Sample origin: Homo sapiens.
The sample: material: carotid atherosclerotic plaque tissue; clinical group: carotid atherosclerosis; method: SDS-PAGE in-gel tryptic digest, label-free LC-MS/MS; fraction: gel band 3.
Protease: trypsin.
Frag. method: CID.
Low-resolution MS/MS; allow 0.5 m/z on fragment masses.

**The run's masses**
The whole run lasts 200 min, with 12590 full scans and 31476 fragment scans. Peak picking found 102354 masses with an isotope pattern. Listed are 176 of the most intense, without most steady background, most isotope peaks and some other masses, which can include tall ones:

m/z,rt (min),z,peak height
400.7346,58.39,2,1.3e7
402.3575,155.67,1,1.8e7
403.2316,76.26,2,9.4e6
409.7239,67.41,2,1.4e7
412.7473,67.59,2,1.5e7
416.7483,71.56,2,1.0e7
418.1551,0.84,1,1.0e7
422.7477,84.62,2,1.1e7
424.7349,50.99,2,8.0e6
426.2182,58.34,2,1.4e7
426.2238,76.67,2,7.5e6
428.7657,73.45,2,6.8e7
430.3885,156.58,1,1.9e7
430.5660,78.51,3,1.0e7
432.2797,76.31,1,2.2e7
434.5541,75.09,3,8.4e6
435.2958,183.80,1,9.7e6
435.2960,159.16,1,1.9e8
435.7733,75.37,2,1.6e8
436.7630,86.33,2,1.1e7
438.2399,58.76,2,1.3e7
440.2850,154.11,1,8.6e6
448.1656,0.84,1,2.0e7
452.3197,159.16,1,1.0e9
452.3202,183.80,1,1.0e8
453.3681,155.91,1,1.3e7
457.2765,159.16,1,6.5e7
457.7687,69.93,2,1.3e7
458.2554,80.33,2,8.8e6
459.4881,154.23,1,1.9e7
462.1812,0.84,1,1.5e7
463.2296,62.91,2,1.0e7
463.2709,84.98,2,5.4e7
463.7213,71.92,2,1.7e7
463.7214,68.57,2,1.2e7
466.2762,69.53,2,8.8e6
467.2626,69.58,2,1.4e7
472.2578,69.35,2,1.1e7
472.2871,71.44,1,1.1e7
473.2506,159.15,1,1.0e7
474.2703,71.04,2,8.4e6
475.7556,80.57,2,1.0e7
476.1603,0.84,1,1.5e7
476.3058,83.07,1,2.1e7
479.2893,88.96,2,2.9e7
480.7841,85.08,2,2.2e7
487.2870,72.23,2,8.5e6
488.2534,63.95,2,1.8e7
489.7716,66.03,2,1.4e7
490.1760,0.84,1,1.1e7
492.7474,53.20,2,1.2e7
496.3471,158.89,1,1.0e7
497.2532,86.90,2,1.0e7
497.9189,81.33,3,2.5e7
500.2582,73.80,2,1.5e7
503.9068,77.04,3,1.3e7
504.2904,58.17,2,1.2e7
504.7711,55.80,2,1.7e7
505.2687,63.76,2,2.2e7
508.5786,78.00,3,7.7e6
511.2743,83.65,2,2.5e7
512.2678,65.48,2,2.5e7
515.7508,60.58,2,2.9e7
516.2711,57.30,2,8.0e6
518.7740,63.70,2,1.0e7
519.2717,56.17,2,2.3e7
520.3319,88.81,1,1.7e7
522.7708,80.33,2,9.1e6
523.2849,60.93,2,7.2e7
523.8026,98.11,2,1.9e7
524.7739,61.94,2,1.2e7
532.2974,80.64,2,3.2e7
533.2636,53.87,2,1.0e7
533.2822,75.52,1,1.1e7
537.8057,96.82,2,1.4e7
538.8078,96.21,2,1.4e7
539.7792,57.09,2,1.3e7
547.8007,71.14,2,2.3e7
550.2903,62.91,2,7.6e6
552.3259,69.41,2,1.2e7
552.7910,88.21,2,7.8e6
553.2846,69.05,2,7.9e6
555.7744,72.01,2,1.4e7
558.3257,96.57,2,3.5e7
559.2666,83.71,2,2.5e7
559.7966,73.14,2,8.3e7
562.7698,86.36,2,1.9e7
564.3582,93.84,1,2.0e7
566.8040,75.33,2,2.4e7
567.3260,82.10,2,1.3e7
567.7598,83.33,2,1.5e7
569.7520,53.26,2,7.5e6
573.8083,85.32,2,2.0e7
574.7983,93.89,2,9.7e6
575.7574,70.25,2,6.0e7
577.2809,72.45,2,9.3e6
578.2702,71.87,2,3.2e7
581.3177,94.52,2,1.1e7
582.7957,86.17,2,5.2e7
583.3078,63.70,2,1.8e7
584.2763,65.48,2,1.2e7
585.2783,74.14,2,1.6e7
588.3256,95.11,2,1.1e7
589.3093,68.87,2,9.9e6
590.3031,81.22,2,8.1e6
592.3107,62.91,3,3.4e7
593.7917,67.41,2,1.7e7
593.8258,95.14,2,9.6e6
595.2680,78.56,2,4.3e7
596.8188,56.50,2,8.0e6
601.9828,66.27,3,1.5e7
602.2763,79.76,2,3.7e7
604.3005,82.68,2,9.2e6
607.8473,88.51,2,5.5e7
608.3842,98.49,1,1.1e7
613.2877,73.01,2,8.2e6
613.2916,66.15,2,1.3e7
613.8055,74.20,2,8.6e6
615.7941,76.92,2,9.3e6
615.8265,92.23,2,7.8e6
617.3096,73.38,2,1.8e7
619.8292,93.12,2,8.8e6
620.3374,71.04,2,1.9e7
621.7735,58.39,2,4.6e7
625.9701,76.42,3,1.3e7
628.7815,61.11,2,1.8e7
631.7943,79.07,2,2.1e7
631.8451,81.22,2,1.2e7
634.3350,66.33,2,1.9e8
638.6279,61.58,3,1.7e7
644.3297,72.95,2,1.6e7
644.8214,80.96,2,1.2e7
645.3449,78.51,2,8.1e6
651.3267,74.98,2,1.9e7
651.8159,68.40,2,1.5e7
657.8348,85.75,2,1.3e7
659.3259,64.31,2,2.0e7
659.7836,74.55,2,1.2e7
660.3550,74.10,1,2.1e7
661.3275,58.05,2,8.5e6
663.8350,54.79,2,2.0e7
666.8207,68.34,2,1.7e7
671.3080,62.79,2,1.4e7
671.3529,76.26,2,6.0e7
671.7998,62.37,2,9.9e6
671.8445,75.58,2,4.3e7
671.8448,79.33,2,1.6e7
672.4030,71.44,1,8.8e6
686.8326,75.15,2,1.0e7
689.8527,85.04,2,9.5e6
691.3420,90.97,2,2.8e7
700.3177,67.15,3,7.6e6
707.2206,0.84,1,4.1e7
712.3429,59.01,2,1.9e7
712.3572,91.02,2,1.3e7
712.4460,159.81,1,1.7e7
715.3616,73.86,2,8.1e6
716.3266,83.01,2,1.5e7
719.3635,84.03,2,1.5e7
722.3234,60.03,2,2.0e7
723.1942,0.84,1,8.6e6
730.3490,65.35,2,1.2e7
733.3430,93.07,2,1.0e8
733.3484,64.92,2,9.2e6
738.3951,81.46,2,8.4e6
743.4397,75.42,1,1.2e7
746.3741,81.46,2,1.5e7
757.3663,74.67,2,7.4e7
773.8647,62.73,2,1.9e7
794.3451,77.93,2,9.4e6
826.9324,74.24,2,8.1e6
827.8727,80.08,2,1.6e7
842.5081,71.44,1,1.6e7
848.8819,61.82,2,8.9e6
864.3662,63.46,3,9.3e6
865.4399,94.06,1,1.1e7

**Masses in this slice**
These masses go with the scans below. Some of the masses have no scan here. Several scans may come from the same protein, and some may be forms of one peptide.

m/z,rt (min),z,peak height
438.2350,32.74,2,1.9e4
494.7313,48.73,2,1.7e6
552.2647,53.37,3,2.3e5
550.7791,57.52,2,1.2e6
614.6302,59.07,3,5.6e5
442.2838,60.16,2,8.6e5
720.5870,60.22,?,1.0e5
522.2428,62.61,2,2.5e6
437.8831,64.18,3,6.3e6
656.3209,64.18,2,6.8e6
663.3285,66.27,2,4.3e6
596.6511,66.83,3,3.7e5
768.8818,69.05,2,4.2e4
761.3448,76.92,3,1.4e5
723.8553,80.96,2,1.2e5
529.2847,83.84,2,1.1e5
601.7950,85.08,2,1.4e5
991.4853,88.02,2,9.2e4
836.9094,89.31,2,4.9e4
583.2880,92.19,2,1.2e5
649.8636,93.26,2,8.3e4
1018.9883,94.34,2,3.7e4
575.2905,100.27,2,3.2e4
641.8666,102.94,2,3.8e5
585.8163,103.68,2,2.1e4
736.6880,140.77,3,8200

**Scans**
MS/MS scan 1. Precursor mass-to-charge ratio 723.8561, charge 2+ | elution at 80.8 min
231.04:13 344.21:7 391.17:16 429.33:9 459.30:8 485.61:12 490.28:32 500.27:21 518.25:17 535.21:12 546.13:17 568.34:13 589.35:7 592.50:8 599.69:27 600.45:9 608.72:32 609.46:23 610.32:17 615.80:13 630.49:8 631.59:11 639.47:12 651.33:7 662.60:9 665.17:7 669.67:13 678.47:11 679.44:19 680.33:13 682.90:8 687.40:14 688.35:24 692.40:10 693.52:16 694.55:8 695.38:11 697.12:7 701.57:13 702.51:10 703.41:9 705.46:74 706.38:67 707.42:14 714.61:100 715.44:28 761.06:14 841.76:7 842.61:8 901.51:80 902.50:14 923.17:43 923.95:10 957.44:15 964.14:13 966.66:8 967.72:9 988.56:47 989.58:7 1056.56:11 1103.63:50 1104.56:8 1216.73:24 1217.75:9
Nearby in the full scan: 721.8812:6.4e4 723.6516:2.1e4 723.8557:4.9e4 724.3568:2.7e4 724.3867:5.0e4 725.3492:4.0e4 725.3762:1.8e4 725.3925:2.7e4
Fragment ions: 714.61 [precursor-H2O++] | 901.51 [y8+] | 1103.63 [y10+] | 988.56 [y9+] | 490.28 [y4+] | 608.72 [y11++] | 1216.73 [y11+] | 546.13 [b5+] | 518.25 [a5+] | 391.17 [y3+] | 957.44 [b9+] | 902.50 [y8+ isotope] | 231.04 [b2+] | 1056.56 [b10+] | 1217.75 [y11+ isotope] | 703.41 [y6+] | 1104.56 [y10+ isotope] | 459.30 [b4+] | 989.58 [y9+ isotope] | 589.35 [y5+] | 344.21 [b3+]
ID: TEIDSPTNVVTDR 0.99

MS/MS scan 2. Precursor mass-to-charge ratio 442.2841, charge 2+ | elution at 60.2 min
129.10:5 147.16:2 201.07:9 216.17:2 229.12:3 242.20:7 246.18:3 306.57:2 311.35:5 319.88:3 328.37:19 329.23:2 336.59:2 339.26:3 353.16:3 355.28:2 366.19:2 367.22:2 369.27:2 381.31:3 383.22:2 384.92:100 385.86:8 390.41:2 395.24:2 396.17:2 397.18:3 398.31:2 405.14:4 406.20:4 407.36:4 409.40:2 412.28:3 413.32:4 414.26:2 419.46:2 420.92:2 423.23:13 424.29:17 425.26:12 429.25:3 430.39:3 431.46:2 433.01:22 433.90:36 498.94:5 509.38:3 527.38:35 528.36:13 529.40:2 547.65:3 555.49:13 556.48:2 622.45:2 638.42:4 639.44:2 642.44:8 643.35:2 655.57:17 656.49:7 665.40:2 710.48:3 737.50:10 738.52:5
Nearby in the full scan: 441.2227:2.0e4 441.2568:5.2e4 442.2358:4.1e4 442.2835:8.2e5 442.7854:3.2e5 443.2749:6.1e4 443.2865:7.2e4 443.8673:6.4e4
Fragment ions: 384.92 [y7++] | 527.38 [y5+] | 328.37 [y6++] | 655.57 [y6+] | 528.36 [y5+ isotope] | 737.50 [b7+] | 201.07 [a2+] | 656.49 [y6+ isotope] | 129.10 [y1-H2O+] | 738.52 [b7+ isotope] | 413.32 [y4-NH3+] | 339.26 [b3-H2O+] | 430.39 [y4+] | 246.18 [y2+] | 147.16 [y1+]
ID: DLKPAIVK 0.85 or something else 0.15

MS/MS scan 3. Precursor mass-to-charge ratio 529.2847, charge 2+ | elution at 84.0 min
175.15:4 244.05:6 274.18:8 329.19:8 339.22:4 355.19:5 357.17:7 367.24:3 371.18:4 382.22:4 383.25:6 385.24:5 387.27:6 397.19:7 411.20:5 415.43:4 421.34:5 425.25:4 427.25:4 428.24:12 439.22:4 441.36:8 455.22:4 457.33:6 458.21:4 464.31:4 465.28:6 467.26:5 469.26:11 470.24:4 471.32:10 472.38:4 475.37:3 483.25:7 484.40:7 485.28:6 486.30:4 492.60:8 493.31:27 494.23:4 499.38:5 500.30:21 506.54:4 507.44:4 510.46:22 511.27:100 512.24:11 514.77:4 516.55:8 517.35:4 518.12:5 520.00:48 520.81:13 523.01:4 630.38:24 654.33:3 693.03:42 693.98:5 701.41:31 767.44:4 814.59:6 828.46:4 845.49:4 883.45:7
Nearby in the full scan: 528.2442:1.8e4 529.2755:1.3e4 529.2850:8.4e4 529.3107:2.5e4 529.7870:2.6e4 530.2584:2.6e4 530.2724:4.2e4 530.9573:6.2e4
Fragment ions: 520.00 [precursor-H2O++] | 701.41 [y6+] | 630.38 [y5+] | 428.24 [b5+] | 329.19 [a4+] | 274.18 [y2+] | 357.17 [b4+] | 883.45 [b9+] | 814.59 [y7+] | 244.05 [b3+] | 387.27 [y3+] | 499.38 [y4-NH3+] | 339.22 [b4-H2O+] | 175.15 [y1+] | 767.44 [b8-NH3+] | 654.33 [b7-NH3+]
ID: AGDLANELVR 0.99

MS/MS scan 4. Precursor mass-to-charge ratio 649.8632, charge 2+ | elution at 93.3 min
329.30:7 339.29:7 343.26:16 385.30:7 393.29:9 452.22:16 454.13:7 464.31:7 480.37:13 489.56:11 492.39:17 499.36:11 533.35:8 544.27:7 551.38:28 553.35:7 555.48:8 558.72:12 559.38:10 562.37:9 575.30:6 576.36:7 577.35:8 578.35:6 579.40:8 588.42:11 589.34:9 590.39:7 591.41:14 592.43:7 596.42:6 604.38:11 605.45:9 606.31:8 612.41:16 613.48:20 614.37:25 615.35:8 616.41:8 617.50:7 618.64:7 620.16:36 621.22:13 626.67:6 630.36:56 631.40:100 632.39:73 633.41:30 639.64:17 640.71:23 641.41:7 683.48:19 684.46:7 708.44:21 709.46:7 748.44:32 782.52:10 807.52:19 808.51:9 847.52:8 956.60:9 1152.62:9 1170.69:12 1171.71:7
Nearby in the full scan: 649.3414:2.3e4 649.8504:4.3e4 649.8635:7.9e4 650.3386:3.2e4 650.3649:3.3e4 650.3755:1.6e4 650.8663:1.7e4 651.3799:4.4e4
Fragment ions: 640.71 [precursor-H2O++] | 683.48 [y6+] | 612.41 [y5+] | 1170.69 [y10+] | 499.36 [y4+] | 782.52 [y7+] | 1152.62 [y10-H2O+] | 684.46 [y6+ isotope] | 1171.71 [y10+ isotope] | 385.30 [y3+]
ID: KGEW(+15.99)VALNPLR 0.40 or something else 0.60

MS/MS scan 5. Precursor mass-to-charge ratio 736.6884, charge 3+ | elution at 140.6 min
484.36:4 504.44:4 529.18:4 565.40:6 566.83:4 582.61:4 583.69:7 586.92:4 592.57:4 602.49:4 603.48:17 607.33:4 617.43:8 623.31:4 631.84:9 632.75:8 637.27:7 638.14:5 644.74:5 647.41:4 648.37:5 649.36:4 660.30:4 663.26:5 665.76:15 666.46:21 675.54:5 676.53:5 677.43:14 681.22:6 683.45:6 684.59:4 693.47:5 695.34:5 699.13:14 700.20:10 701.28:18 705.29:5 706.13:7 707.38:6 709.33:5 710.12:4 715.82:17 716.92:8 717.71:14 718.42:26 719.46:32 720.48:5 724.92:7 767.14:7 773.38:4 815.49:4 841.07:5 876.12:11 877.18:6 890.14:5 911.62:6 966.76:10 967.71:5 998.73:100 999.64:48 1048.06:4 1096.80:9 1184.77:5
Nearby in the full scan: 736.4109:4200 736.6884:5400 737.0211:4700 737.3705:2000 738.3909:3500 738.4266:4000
Fragment ions: 998.73 [y17++] | 718.42 [b7+] | 677.43 [y6+] | 699.13 [y18+++] | 876.12 [y14++] | 631.84 [y10++] | 911.62 [y15++] | 1048.06 [y18++]
ID: IVSSAMEP(+15.99)DREYHFGQAVR 0.35 or something else 0.65

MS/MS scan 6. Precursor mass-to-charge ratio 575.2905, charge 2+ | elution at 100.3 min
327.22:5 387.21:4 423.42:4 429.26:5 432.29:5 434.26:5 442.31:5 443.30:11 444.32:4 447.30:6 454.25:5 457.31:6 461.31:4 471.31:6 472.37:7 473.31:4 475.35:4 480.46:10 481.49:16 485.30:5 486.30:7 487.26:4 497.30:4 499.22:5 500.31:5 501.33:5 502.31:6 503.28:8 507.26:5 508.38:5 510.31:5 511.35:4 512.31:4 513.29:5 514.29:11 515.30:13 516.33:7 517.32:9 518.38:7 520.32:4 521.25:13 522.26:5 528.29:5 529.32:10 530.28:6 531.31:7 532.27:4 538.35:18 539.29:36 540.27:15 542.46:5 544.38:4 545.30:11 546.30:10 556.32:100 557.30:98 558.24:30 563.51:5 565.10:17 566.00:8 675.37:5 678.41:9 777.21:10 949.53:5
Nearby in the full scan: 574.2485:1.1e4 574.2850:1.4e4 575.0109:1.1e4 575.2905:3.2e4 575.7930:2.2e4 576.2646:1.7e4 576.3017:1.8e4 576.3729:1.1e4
Fragment ions: 565.10 [y4+] | 777.21 [y6+] | 678.41 [y5+] | 566.00 [y4+ isotope] | 454.25 [b5-H2O+] | 949.53 [y8+] | 434.26 [y3+]
ID: SLGN(+0.98)VIMVC(+57.02)R 0.65 or something else 0.35

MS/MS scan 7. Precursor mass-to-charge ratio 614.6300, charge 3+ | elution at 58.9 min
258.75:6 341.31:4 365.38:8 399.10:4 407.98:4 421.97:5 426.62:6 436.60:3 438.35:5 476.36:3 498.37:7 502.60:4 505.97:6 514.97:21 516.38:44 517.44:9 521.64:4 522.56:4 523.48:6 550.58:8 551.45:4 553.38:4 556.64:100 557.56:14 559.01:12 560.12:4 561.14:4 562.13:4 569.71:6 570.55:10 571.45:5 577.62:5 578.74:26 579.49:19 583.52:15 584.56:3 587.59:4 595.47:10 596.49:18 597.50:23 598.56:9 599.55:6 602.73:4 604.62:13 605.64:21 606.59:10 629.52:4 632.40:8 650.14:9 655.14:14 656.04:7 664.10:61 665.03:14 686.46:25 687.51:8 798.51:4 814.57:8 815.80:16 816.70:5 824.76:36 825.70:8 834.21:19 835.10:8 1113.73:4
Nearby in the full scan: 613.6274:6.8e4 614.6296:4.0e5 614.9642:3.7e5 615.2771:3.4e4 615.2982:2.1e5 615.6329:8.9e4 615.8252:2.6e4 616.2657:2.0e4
Fragment ions: 664.10 [b14++] | 516.38 [y6+] | 824.76 [y18++] | 578.74 [b12++] | 686.46 [y8+] | 514.97 [b11++] | 605.64 [y13++] | 517.44 [y6+ isotope] | 365.38 [b8++ or b4+] | 632.40 [b7+] | 687.51 [y8+ isotope] | 814.57 [y9+] | 629.52 [y7+] | 1113.73 [y12+]
ID: GHP(+15.99)GPP(+15.99)GPP(+15.99)GEQGLP(+15.99)GAAGK 0.35 or something else 0.65

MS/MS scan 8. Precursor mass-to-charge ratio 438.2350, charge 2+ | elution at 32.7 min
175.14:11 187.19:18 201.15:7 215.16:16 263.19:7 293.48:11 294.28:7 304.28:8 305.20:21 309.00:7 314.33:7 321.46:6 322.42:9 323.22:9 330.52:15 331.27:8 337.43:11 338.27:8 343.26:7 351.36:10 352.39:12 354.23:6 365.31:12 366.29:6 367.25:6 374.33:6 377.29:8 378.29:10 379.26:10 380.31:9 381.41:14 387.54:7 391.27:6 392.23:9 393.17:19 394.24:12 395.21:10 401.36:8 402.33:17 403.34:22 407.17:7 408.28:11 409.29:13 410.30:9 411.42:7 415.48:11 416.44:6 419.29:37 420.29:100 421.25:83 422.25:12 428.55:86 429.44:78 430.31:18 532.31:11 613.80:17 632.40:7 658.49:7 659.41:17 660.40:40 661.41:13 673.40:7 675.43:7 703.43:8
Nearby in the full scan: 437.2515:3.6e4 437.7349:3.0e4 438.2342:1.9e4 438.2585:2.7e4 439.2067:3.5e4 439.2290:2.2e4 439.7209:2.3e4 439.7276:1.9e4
Fragment ions: none
ID: not identified

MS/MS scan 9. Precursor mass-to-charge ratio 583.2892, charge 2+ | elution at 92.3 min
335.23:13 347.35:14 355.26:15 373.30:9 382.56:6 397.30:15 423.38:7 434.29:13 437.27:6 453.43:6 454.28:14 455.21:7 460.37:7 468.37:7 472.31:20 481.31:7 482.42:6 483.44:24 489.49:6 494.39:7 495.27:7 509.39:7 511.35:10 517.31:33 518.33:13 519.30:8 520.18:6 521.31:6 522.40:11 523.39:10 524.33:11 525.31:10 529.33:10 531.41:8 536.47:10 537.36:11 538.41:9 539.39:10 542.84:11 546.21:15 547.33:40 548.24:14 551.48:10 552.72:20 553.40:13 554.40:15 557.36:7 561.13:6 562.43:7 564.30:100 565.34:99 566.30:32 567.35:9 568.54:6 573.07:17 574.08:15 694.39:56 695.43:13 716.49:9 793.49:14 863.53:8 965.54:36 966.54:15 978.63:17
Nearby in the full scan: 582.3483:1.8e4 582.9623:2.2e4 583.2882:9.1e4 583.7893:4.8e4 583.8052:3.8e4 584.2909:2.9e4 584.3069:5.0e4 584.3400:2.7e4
Fragment ions: 564.30 [y4-NH3+] | 694.39 [y5+] | 965.54 [y8+] | 483.44 [y8++] | 472.31 [b5+] | 966.54 [y8+ isotope] | 355.26 [b4-H2O+] | 397.30 [y6++] | 454.28 [b5-H2O+] | 793.49 [y6+] | 335.23 [y2+] | 695.43 [y5+ isotope] | 434.29 [y3+] | 373.30 [b4+] | 557.36 [a6+]
ID: SLGN(+0.98)VIM(+15.99)VC(+57.02)R 0.95

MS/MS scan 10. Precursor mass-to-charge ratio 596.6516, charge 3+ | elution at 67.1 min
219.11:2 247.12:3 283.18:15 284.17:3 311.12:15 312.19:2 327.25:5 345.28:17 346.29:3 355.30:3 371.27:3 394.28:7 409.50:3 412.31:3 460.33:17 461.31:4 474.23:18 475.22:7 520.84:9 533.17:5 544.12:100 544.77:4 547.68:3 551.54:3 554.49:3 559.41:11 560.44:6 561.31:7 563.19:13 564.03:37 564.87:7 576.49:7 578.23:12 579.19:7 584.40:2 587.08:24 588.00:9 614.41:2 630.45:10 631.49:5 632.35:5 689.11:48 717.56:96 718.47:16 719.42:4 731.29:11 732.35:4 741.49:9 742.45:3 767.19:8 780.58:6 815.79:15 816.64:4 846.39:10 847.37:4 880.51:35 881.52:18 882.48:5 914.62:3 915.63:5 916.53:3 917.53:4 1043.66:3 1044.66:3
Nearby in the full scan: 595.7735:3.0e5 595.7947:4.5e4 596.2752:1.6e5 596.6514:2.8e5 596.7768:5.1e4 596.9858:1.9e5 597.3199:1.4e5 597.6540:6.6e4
Fragment ions: 544.12 [y17+++] | 717.56 [y15++] | 689.11 [y14++] | 474.23 [y4+] | 345.28 [y3+] | 460.33 [b11++] | 815.79 [y17++] | 563.19 [y18+++] | 741.49 [y7+] | 767.19 [y16++] | 576.49 [y12++] | 475.22 [y4+ isotope] | 394.28 [b5-H2O+] | 355.30 [b4+] | 742.45 [y7+ isotope] | 412.31 [b5+]
ID: TGPVGPQGPAGKP(+15.99)GPEGLR 0.65 or TGPVGPQGPAGKPGP(+15.99)EGLR 0.20

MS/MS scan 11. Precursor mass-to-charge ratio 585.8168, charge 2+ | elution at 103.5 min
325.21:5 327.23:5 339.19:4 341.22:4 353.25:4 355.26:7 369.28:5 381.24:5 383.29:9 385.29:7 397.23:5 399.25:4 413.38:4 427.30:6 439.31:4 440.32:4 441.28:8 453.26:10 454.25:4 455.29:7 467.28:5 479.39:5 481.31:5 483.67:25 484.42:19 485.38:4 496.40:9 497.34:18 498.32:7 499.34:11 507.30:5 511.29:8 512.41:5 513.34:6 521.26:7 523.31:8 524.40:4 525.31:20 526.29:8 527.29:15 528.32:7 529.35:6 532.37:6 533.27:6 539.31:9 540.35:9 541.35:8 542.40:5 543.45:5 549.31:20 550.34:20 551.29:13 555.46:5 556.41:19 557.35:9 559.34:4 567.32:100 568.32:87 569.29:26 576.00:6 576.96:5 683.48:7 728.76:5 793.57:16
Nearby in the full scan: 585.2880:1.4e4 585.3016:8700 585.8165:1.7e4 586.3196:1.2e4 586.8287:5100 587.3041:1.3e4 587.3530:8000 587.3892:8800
Fragment ions: 499.34 [y4+] | 385.29 [y3+] | 683.48 [y6+] | 481.31 [y4-H2O+] | 559.34 [b5+]
ID: GEW(+15.99)VALNPLR 0.35 or something else 0.65

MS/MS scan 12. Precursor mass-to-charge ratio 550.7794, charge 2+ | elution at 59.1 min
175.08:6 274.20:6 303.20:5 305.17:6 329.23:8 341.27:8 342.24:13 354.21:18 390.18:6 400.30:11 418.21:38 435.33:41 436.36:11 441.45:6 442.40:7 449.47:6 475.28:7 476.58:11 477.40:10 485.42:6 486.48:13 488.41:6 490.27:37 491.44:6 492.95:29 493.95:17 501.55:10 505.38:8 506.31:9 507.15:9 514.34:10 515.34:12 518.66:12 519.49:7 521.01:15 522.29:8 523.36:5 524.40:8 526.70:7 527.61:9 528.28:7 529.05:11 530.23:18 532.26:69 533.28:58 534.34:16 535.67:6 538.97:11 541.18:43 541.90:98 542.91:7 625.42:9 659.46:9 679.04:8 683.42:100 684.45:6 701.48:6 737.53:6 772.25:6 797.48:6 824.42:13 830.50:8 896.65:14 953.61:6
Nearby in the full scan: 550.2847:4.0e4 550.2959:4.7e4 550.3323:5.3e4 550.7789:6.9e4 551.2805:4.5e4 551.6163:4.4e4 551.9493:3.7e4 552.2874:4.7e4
Fragment ions: none
ID: none found

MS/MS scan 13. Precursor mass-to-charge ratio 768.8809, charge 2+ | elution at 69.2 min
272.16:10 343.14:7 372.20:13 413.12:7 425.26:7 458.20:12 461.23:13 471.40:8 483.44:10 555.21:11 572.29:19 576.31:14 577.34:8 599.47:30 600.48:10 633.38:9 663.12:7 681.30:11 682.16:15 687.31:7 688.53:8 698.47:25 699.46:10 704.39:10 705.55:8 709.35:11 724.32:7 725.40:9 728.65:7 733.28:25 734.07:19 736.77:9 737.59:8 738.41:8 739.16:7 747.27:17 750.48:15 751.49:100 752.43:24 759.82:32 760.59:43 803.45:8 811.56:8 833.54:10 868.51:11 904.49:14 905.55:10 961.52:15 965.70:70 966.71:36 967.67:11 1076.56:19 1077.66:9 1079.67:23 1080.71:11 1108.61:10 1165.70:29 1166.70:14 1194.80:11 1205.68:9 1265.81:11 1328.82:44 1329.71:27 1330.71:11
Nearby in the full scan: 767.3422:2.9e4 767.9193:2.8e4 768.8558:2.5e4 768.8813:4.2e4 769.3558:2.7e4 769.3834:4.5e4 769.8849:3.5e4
Fragment ions: 965.70 [y9+] | 966.71 [y9+ isotope] | 759.82 [precursor-H2O++] | 599.47 [y5+] | 698.47 [y6+] | 1079.67 [y10+] | 572.29 [b5+] | 682.16 [y13++] | 458.20 [b4+] | 555.21 [b5-NH3+] | 1194.80 [y11+] | 709.35 [b7-NH3+] | 1080.71 [y10+ isotope] | 1265.81 [y12+] | 868.51 [y8+] | 272.16 [b2+ or y2+] | 699.46 [y6+ isotope] | 483.44 [y9++] | 600.48 [y5+ isotope] | 633.38 [y12++] | 471.40 [y4+] | 811.56 [y7+] | 343.14 [b3+]
ID: C(+71.04)PADNPGLVQAQPR 0.90

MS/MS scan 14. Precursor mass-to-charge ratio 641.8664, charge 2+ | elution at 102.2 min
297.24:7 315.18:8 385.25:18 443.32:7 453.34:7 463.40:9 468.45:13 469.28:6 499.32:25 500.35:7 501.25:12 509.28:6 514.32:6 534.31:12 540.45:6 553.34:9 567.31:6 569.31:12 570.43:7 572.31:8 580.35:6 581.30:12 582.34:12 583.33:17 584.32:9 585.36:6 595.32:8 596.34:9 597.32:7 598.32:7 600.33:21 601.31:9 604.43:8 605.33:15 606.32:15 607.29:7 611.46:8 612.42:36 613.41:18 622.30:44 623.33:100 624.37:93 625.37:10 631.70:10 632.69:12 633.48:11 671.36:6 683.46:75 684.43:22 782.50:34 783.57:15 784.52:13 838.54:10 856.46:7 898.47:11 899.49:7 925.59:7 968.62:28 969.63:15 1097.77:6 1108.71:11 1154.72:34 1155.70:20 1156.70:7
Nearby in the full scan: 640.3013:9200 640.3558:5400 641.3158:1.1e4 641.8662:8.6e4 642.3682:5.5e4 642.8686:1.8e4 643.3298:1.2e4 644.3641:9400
Fragment ions: 683.46 [y6+] | 612.42 [y5+] | 782.50 [y7+] | 1154.72 [y10+] | 968.62 [y8+] | 499.32 [y4+] | 684.43 [y6+ isotope] | 600.33 [b5+] | 1155.70 [y10+ isotope] | 613.41 [y5+ isotope] | 385.25 [y3+] | 583.33 [b5-NH3+] | 783.57 [y7+ isotope] | 969.63 [y8+ isotope] | 501.25 [b4+] | 582.34 [b5-H2O+] | 898.47 [b8+] | 1108.71 [b10+] | 601.31 [b5+ isotope] | 572.31 [a5+] | 315.18 [b3+] | 595.32 [y5-NH3+] | 297.24 [b3-H2O+] | 899.49 [b8+ isotope] | 500.35 [y4+ isotope] | 671.36 [b6+] | 1097.77 [y9+] | 540.45 [y9-H2O++]
ID: KGEWVALNPLR 0.99

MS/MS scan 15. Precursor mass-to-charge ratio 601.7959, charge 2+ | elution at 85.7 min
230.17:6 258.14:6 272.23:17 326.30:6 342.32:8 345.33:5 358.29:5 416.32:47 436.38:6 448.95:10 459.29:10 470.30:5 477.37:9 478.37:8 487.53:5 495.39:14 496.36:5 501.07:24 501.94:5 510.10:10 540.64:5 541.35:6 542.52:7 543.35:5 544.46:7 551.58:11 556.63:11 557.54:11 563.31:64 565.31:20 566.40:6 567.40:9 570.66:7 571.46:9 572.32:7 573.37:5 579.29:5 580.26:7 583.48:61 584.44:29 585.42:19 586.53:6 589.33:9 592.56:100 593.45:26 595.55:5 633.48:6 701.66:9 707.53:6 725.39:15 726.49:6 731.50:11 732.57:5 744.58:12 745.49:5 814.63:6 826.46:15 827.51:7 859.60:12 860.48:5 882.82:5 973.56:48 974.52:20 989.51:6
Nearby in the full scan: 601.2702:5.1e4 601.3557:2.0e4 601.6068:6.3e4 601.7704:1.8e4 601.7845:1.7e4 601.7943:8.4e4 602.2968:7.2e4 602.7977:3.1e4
Fragment ions: 592.56 [precursor-H2O++] | 973.56 [y7+] | 974.52 [y7+ isotope] | 744.58 [y5+] | 859.60 [y6+] | 551.58 [y8++] | 459.29 [b4+] | 589.33 [b5-NH3+] | 707.53 [b6+] | 326.30 [b3-H2O+] | 487.53 [y7++] | 860.48 [y6+ isotope] | 745.49 [y5+ isotope]
ID: TKNDFTW(+15.99)FK 0.55 or something else 0.45

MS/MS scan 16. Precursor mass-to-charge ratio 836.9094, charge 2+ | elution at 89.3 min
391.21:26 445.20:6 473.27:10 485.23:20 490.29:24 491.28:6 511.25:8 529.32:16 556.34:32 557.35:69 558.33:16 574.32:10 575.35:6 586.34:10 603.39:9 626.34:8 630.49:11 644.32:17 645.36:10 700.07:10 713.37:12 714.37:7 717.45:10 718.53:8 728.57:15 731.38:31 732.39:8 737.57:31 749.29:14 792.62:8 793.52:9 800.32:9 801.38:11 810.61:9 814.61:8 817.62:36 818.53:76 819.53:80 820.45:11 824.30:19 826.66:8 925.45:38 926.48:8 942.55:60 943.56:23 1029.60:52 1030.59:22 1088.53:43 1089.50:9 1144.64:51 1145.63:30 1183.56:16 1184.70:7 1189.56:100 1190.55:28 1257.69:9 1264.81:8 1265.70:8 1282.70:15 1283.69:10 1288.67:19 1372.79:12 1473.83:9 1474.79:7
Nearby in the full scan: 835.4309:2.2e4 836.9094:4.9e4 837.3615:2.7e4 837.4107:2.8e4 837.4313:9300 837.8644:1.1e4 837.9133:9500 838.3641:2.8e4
Fragment ions: 942.55 [y8+] | 1029.60 [y9+] | 1144.64 [y10+] | 737.57 [y13++] | 731.38 [b7+] | 1145.63 [y10+ isotope] | 391.21 [y3+] | 490.29 [y4+] | 943.56 [y8+ isotope] | 1030.59 [y9+ isotope] | 644.32 [b6+] | 1183.56 [b11+] | 529.32 [b5+] | 1282.70 [b12+] | 728.57 [y13-H2O++] | 1372.79 [y12+] | 713.37 [b7-H2O+] | 801.38 [y14++] | 717.45 [y6+] | 1283.69 [b12+ isotope] | 586.34 [y5-NH3+] | 473.27 [y4-NH3+] | 603.39 [y5+] | 1473.83 [y13+] | 1257.69 [y11+] | 626.34 [b6-H2O+] | 1265.70 [b12-NH3+] | 792.62 [y14-H2O++] | 732.39 [b7+ isotope] | 511.25 [b5-H2O+] | 1184.70 [b11+ isotope] | 1474.79 [y13+ isotope] | 491.28 [y4+ isotope]
ID: AQTDIDSPQNLVTDR 0.99

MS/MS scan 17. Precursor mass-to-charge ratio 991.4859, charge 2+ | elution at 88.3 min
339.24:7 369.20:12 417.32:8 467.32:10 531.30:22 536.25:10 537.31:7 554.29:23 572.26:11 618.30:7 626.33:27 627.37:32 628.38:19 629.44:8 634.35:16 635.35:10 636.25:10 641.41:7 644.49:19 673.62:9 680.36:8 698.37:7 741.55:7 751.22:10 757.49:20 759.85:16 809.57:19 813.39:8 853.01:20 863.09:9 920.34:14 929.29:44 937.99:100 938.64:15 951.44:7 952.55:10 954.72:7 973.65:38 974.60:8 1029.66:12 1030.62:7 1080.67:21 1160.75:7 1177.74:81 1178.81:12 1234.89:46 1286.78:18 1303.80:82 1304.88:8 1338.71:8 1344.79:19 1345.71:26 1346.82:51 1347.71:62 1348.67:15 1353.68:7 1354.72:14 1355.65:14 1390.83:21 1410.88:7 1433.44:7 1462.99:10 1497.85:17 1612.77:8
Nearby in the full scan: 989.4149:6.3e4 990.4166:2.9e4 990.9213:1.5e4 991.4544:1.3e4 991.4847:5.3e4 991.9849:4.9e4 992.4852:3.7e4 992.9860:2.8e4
Fragment ions: none
ID: unidentified

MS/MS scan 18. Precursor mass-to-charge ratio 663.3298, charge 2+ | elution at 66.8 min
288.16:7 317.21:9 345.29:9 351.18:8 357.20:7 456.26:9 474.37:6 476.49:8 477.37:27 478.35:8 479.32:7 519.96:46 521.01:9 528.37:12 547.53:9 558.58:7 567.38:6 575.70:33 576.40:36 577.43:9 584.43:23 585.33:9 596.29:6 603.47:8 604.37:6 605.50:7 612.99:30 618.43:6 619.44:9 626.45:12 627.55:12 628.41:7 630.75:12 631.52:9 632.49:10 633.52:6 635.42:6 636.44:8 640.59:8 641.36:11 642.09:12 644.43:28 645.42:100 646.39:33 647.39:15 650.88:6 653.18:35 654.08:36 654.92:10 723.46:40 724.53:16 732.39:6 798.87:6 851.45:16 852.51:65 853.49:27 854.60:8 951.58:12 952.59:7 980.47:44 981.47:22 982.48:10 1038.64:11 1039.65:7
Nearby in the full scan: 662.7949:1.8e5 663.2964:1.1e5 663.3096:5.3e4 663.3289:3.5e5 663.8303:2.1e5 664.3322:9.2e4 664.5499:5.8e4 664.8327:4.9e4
Fragment ions: 852.51 [y6+] | 519.96 [y8++] | 723.46 [y5+] | 654.08 [precursor-H2O++] | 576.40 [y4+] | 612.99 [y10++] | 853.49 [y6+ isotope] | 477.37 [y3+] | 584.43 [y9++] | 724.53 [y5+ isotope] | 951.58 [y7+] | 1038.64 [y8+] | 577.43 [y4+ isotope] | 456.26 [b5-H2O+] | 317.21 [y2+] | 478.35 [y3+ isotope] | 476.49 [y7++] | 603.47 [b6+] | 952.59 [y7+ isotope] | 288.16 [b3+] | 1039.65 [y8+ isotope] | 357.20 [b4-H2O+] | 474.37 [b5+] | 732.39 [b7-H2O+]
ID: TGESVEFVC(+57.02)K(+14.02)R 0.60 or TGESVEFVC(+57.02)KR(+14.02) 0.30

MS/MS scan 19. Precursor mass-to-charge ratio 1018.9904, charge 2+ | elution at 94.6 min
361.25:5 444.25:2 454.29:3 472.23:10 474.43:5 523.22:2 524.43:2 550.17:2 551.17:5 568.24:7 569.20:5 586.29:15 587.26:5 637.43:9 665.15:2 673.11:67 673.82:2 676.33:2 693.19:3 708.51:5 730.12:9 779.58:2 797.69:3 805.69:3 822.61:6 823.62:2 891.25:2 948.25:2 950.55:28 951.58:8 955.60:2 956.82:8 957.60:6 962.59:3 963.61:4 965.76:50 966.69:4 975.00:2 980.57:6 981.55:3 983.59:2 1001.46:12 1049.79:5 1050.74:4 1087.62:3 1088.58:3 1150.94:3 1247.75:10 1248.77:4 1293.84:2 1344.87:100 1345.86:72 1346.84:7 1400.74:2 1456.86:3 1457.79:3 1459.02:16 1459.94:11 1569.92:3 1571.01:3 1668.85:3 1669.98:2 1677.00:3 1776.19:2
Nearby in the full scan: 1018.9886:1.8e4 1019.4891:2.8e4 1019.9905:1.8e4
Fragment ions: none
ID: unknown

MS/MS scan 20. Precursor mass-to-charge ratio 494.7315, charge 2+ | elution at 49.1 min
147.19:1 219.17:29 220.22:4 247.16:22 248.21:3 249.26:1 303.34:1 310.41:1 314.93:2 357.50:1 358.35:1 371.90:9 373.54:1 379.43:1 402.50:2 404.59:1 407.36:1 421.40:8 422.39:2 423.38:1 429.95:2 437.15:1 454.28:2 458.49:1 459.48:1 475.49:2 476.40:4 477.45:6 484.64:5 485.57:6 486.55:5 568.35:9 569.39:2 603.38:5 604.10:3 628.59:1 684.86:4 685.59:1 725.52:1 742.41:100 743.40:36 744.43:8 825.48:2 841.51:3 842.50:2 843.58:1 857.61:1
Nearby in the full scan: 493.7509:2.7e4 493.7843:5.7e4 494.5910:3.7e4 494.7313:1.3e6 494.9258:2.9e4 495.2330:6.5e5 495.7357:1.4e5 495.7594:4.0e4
Fragment ions: 742.41 [y6+] | 743.40 [y6+ isotope] | 219.17 [a2+] | 247.16 [b2+] | 371.90 [y6++] | 568.35 [y5+] | 841.51 [y7+] | 569.39 [y5+ isotope]
ID: FVC(+71.04)NSGYK 0.90

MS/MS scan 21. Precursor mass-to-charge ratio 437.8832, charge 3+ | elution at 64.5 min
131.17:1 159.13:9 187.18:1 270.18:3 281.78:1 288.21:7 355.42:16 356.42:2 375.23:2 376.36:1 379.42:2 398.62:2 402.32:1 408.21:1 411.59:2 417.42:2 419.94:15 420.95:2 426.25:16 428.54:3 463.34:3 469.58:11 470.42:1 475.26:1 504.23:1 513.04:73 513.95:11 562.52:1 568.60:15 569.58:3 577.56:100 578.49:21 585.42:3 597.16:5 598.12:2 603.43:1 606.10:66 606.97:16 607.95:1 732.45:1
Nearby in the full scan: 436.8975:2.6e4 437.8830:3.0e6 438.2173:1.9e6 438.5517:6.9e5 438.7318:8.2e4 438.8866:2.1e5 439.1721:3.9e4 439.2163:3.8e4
Fragment ions: 577.56 [y9++] | 513.04 [y8++] | 606.10 [y10++] | 355.42 [y5++] | 568.60 [y9-H2O++] | 419.94 [y6++] | 469.58 [y7++] | 159.13 [b2+] | 288.21 [b3+] | 270.18 [b3-H2O+] | 585.42 [b6-H2O+] | 463.34 [y3+]
ID: TGESVEFVC(+57.02)KR 0.99

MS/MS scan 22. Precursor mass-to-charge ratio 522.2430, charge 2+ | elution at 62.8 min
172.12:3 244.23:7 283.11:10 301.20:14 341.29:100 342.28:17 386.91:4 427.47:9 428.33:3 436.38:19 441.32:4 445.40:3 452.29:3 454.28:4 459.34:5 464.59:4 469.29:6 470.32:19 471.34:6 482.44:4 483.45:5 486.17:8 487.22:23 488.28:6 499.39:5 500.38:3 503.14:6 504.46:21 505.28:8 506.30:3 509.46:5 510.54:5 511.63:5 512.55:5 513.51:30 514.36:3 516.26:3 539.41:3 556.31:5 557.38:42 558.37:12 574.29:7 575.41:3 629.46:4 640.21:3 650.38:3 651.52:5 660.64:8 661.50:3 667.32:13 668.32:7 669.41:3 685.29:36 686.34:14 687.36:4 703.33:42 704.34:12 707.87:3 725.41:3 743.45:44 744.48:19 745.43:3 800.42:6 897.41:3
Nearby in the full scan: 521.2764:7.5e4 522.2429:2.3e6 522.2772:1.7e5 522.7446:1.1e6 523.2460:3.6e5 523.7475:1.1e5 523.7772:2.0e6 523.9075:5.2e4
Fragment ions: 341.29 [y3+] | 743.45 [y6+] | 703.33 [b6+] | 557.38 [y5+] | 685.29 [b6-H2O+] | 513.51 [precursor-H2O++] | 487.22 [b4+] | 436.38 [y7++] | 470.32 [y4+] | 744.48 [y6+ isotope] | 301.20 [b3+] | 558.37 [y5+ isotope] | 704.34 [b6+ isotope] | 283.11 [b3-H2O+] | 427.47 [y7-H2O++] | 574.29 [b5+] | 244.23 [y2+] | 488.28 [b4+ isotope] | 471.34 [y4+ isotope] | 800.42 [b7+] | 469.29 [b4-H2O+] | 556.31 [b5-H2O+] | 452.29 [y4-H2O+] | 897.41 [b8+] | 539.41 [y5-H2O+] | 725.41 [y6-H2O+] | 575.41 [b5+ isotope]
ID: N(+0.98)GQWSEPPK 0.99

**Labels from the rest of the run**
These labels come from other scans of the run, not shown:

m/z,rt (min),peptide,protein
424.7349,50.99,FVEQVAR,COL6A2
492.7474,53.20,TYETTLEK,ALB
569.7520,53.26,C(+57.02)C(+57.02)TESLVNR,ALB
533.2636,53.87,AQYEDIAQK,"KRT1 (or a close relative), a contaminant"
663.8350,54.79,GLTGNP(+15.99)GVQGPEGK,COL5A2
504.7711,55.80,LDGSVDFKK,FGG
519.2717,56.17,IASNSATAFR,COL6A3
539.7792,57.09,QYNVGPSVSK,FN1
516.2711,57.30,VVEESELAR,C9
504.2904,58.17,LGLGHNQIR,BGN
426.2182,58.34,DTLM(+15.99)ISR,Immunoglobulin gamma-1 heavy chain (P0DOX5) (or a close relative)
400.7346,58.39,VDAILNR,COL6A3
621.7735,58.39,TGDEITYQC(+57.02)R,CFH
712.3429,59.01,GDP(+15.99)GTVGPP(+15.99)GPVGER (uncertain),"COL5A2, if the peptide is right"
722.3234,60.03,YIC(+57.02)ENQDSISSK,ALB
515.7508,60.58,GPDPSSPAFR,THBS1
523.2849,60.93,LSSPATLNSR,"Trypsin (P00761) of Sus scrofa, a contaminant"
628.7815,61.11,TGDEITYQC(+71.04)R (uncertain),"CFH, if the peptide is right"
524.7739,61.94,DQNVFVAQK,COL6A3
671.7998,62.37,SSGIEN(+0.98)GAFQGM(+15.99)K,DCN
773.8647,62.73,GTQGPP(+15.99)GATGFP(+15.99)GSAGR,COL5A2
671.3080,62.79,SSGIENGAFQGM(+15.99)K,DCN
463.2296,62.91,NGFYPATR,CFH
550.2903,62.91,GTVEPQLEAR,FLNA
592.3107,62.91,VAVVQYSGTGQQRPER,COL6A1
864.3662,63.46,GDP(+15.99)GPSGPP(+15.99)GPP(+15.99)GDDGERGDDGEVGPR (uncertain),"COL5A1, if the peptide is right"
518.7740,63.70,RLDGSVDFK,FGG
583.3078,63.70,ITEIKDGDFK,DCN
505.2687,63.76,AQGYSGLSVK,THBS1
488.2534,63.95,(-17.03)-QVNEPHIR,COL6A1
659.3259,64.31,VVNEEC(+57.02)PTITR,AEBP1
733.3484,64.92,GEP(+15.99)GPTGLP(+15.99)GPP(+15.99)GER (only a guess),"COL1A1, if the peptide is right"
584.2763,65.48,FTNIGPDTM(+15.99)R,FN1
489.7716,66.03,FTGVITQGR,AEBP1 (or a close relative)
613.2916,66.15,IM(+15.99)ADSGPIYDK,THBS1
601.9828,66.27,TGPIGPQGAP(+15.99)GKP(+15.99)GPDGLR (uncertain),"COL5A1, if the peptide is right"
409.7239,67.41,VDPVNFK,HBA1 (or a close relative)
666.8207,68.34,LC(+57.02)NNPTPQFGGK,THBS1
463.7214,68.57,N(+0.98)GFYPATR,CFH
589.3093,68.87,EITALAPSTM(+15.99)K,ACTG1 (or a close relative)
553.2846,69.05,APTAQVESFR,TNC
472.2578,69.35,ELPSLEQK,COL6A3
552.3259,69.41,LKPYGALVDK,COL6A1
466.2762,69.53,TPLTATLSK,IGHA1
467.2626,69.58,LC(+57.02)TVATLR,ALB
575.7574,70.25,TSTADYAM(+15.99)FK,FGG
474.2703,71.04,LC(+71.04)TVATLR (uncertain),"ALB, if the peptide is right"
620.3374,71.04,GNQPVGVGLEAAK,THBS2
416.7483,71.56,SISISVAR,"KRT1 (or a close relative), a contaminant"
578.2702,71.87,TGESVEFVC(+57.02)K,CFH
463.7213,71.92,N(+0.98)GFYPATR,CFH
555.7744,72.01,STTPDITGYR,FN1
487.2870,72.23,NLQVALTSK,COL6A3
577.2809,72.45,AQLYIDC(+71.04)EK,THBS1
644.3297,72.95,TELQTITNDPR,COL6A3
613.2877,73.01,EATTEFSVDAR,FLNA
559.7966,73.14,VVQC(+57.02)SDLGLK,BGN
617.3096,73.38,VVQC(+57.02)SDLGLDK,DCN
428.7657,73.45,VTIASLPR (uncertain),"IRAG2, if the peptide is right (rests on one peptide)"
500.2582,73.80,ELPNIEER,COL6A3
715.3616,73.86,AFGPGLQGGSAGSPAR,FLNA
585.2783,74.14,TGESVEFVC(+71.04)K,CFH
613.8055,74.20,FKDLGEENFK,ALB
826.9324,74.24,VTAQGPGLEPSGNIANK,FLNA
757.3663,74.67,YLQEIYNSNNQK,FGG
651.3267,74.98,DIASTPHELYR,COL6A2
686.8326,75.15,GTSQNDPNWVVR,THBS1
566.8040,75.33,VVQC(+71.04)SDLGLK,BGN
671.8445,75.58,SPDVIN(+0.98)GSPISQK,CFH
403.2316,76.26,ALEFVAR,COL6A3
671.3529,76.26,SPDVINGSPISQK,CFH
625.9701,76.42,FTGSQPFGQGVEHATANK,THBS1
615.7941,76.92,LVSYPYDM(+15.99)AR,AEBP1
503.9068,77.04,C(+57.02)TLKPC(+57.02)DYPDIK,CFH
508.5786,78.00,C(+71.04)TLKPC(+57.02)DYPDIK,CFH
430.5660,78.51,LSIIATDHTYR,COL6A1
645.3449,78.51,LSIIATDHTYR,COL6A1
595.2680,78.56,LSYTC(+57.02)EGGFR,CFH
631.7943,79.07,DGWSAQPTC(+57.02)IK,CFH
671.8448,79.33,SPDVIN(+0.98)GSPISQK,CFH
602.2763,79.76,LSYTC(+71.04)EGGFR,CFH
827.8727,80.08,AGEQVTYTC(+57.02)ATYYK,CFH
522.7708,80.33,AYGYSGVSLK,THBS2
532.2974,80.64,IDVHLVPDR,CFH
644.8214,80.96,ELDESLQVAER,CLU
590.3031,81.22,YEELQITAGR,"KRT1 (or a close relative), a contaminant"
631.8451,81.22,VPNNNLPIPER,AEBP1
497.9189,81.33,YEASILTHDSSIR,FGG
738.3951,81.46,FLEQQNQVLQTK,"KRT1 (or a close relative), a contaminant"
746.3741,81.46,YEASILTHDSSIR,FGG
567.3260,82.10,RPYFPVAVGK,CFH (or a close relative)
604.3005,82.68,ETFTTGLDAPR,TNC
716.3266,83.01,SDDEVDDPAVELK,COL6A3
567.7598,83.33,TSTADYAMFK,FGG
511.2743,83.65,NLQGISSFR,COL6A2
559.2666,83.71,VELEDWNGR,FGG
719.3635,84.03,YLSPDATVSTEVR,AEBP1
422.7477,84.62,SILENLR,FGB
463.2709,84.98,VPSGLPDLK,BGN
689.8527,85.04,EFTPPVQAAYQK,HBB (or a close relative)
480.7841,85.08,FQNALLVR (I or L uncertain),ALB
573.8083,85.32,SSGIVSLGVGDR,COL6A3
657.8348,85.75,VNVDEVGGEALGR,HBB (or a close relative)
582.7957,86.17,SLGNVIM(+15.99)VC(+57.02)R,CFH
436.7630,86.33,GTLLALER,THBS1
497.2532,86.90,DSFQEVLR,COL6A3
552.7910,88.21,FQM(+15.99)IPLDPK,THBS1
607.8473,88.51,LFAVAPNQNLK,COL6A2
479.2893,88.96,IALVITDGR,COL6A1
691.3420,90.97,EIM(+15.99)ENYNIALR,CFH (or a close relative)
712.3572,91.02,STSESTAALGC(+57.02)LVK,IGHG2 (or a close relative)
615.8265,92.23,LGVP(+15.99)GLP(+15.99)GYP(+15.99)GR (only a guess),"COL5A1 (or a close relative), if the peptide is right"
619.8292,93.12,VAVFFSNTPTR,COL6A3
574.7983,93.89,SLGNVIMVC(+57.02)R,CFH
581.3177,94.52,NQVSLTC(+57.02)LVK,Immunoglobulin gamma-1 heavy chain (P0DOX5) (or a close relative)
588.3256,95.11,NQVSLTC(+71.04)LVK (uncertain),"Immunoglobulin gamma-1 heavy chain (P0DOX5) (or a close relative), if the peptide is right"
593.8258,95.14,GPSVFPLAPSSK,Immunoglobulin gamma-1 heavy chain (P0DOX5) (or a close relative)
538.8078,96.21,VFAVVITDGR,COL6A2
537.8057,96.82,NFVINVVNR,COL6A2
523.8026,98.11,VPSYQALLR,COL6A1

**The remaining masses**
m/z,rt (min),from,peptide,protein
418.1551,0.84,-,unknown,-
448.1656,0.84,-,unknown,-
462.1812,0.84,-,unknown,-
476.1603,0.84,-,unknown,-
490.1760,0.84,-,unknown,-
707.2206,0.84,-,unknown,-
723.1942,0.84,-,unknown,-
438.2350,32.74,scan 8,unknown,-
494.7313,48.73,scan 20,FVC(+71.04)NSGYK,CFH
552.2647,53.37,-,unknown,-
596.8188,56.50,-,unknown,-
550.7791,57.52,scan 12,unknown,-
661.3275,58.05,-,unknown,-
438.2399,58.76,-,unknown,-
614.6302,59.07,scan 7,GHP(+15.99)GPP(+15.99)GPP(+15.99)GEQGLP(+15.99)GAAGK (only a guess),"COL11A1, if the peptide is right"
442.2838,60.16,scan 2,DLKPAIVK,-
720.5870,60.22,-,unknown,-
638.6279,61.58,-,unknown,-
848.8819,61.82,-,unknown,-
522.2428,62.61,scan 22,N(+0.98)GQWSEPPK,CFH (or a close relative)
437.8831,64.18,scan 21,TGESVEFVC(+57.02)KR,CFH
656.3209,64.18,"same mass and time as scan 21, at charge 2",TGESVEFVC(+57.02)KR,CFH
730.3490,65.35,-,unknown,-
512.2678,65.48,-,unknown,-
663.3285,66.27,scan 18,TGESVEFVC(+57.02)K(+14.02)R (site uncertain),CFH
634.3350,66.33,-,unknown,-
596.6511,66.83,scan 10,TGPVGPQGPAGKP(+15.99)GPEGLR (site uncertain),COL11A1
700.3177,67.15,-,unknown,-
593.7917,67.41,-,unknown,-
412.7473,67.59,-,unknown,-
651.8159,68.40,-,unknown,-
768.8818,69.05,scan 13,C(+71.04)PADNPGLVQAQPR,TNS3
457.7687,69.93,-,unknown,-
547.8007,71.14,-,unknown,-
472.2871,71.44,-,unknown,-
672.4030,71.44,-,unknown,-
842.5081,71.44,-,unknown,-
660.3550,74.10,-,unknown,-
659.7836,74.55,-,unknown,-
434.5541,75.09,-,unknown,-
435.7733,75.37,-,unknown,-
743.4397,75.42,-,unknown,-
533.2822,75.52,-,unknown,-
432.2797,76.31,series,"probably a PEG-type polymer or detergent, one of a series 44.026 Da apart in neutral mass",-
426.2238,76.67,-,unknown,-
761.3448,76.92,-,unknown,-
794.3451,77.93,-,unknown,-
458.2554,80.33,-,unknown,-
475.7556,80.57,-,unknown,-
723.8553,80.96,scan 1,TEIDSPTNVVTDR,TNN
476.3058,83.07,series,"probably a PEG-type polymer or detergent, one of a series 44.026 Da apart in neutral mass",-
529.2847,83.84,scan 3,AGDLANELVR,TNS3
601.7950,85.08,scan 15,TKNDFTW(+15.99)FK (uncertain),"CFH, if the peptide is right"
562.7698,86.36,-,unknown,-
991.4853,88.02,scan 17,unknown,-
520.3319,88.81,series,"probably a PEG-type polymer or detergent, one of a series 44.026 Da apart in neutral mass",-
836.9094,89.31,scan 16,AQTDIDSPQNLVTDR,TNN
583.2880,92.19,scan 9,SLGN(+0.98)VIM(+15.99)VC(+57.02)R,CFH
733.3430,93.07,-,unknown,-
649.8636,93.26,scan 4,KGEW(+15.99)VALNPLR (only a guess),"CFH, if the peptide is right"
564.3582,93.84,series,"probably a PEG-type polymer or detergent, one of a series 44.026 Da apart in neutral mass",-
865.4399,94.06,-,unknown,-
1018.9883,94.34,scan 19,unknown,-
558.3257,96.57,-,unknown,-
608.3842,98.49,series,"probably a PEG-type polymer or detergent, one of a series 44.026 Da apart in neutral mass",-
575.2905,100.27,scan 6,SLGN(+0.98)VIMVC(+57.02)R (uncertain),"CFH, if the peptide is right"
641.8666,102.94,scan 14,KGEWVALNPLR,CFH
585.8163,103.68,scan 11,GEW(+15.99)VALNPLR (only a guess),"CFH, if the peptide is right"
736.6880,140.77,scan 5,IVSSAMEP(+15.99)DREYHFGQAVR (only a guess),"CFH, if the peptide is right"
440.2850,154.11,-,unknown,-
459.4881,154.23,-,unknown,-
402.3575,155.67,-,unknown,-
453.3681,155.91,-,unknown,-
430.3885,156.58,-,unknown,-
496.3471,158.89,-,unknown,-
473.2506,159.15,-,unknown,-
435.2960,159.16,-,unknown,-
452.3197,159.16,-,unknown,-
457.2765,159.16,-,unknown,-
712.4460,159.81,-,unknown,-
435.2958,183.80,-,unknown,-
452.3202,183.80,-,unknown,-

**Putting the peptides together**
- Scans 1 and 16: 2 peptides of Tenascin-N (TNN, Q9UQP3). These scans cover residues 441-453 and 704-718 of its 1299 residues.
- Scans 3 and 13: 2 peptides of Tensin-3 (TNS3, Q68CZ2). These scans cover residues 615-628 and 1226-1235 of its 1445 residues.
- Scans 9, 14, 18, 20, 21 and 22: 5 peptides of Complement factor H (CFH, P08603). These scans cover residues 58-78, 176-183, 1154-1162 and 1193-1203 of its 1231 residues. 1 of the peptides could also come from a close relative. Scans 4, 5, 6, 11 and 15 may belong here too.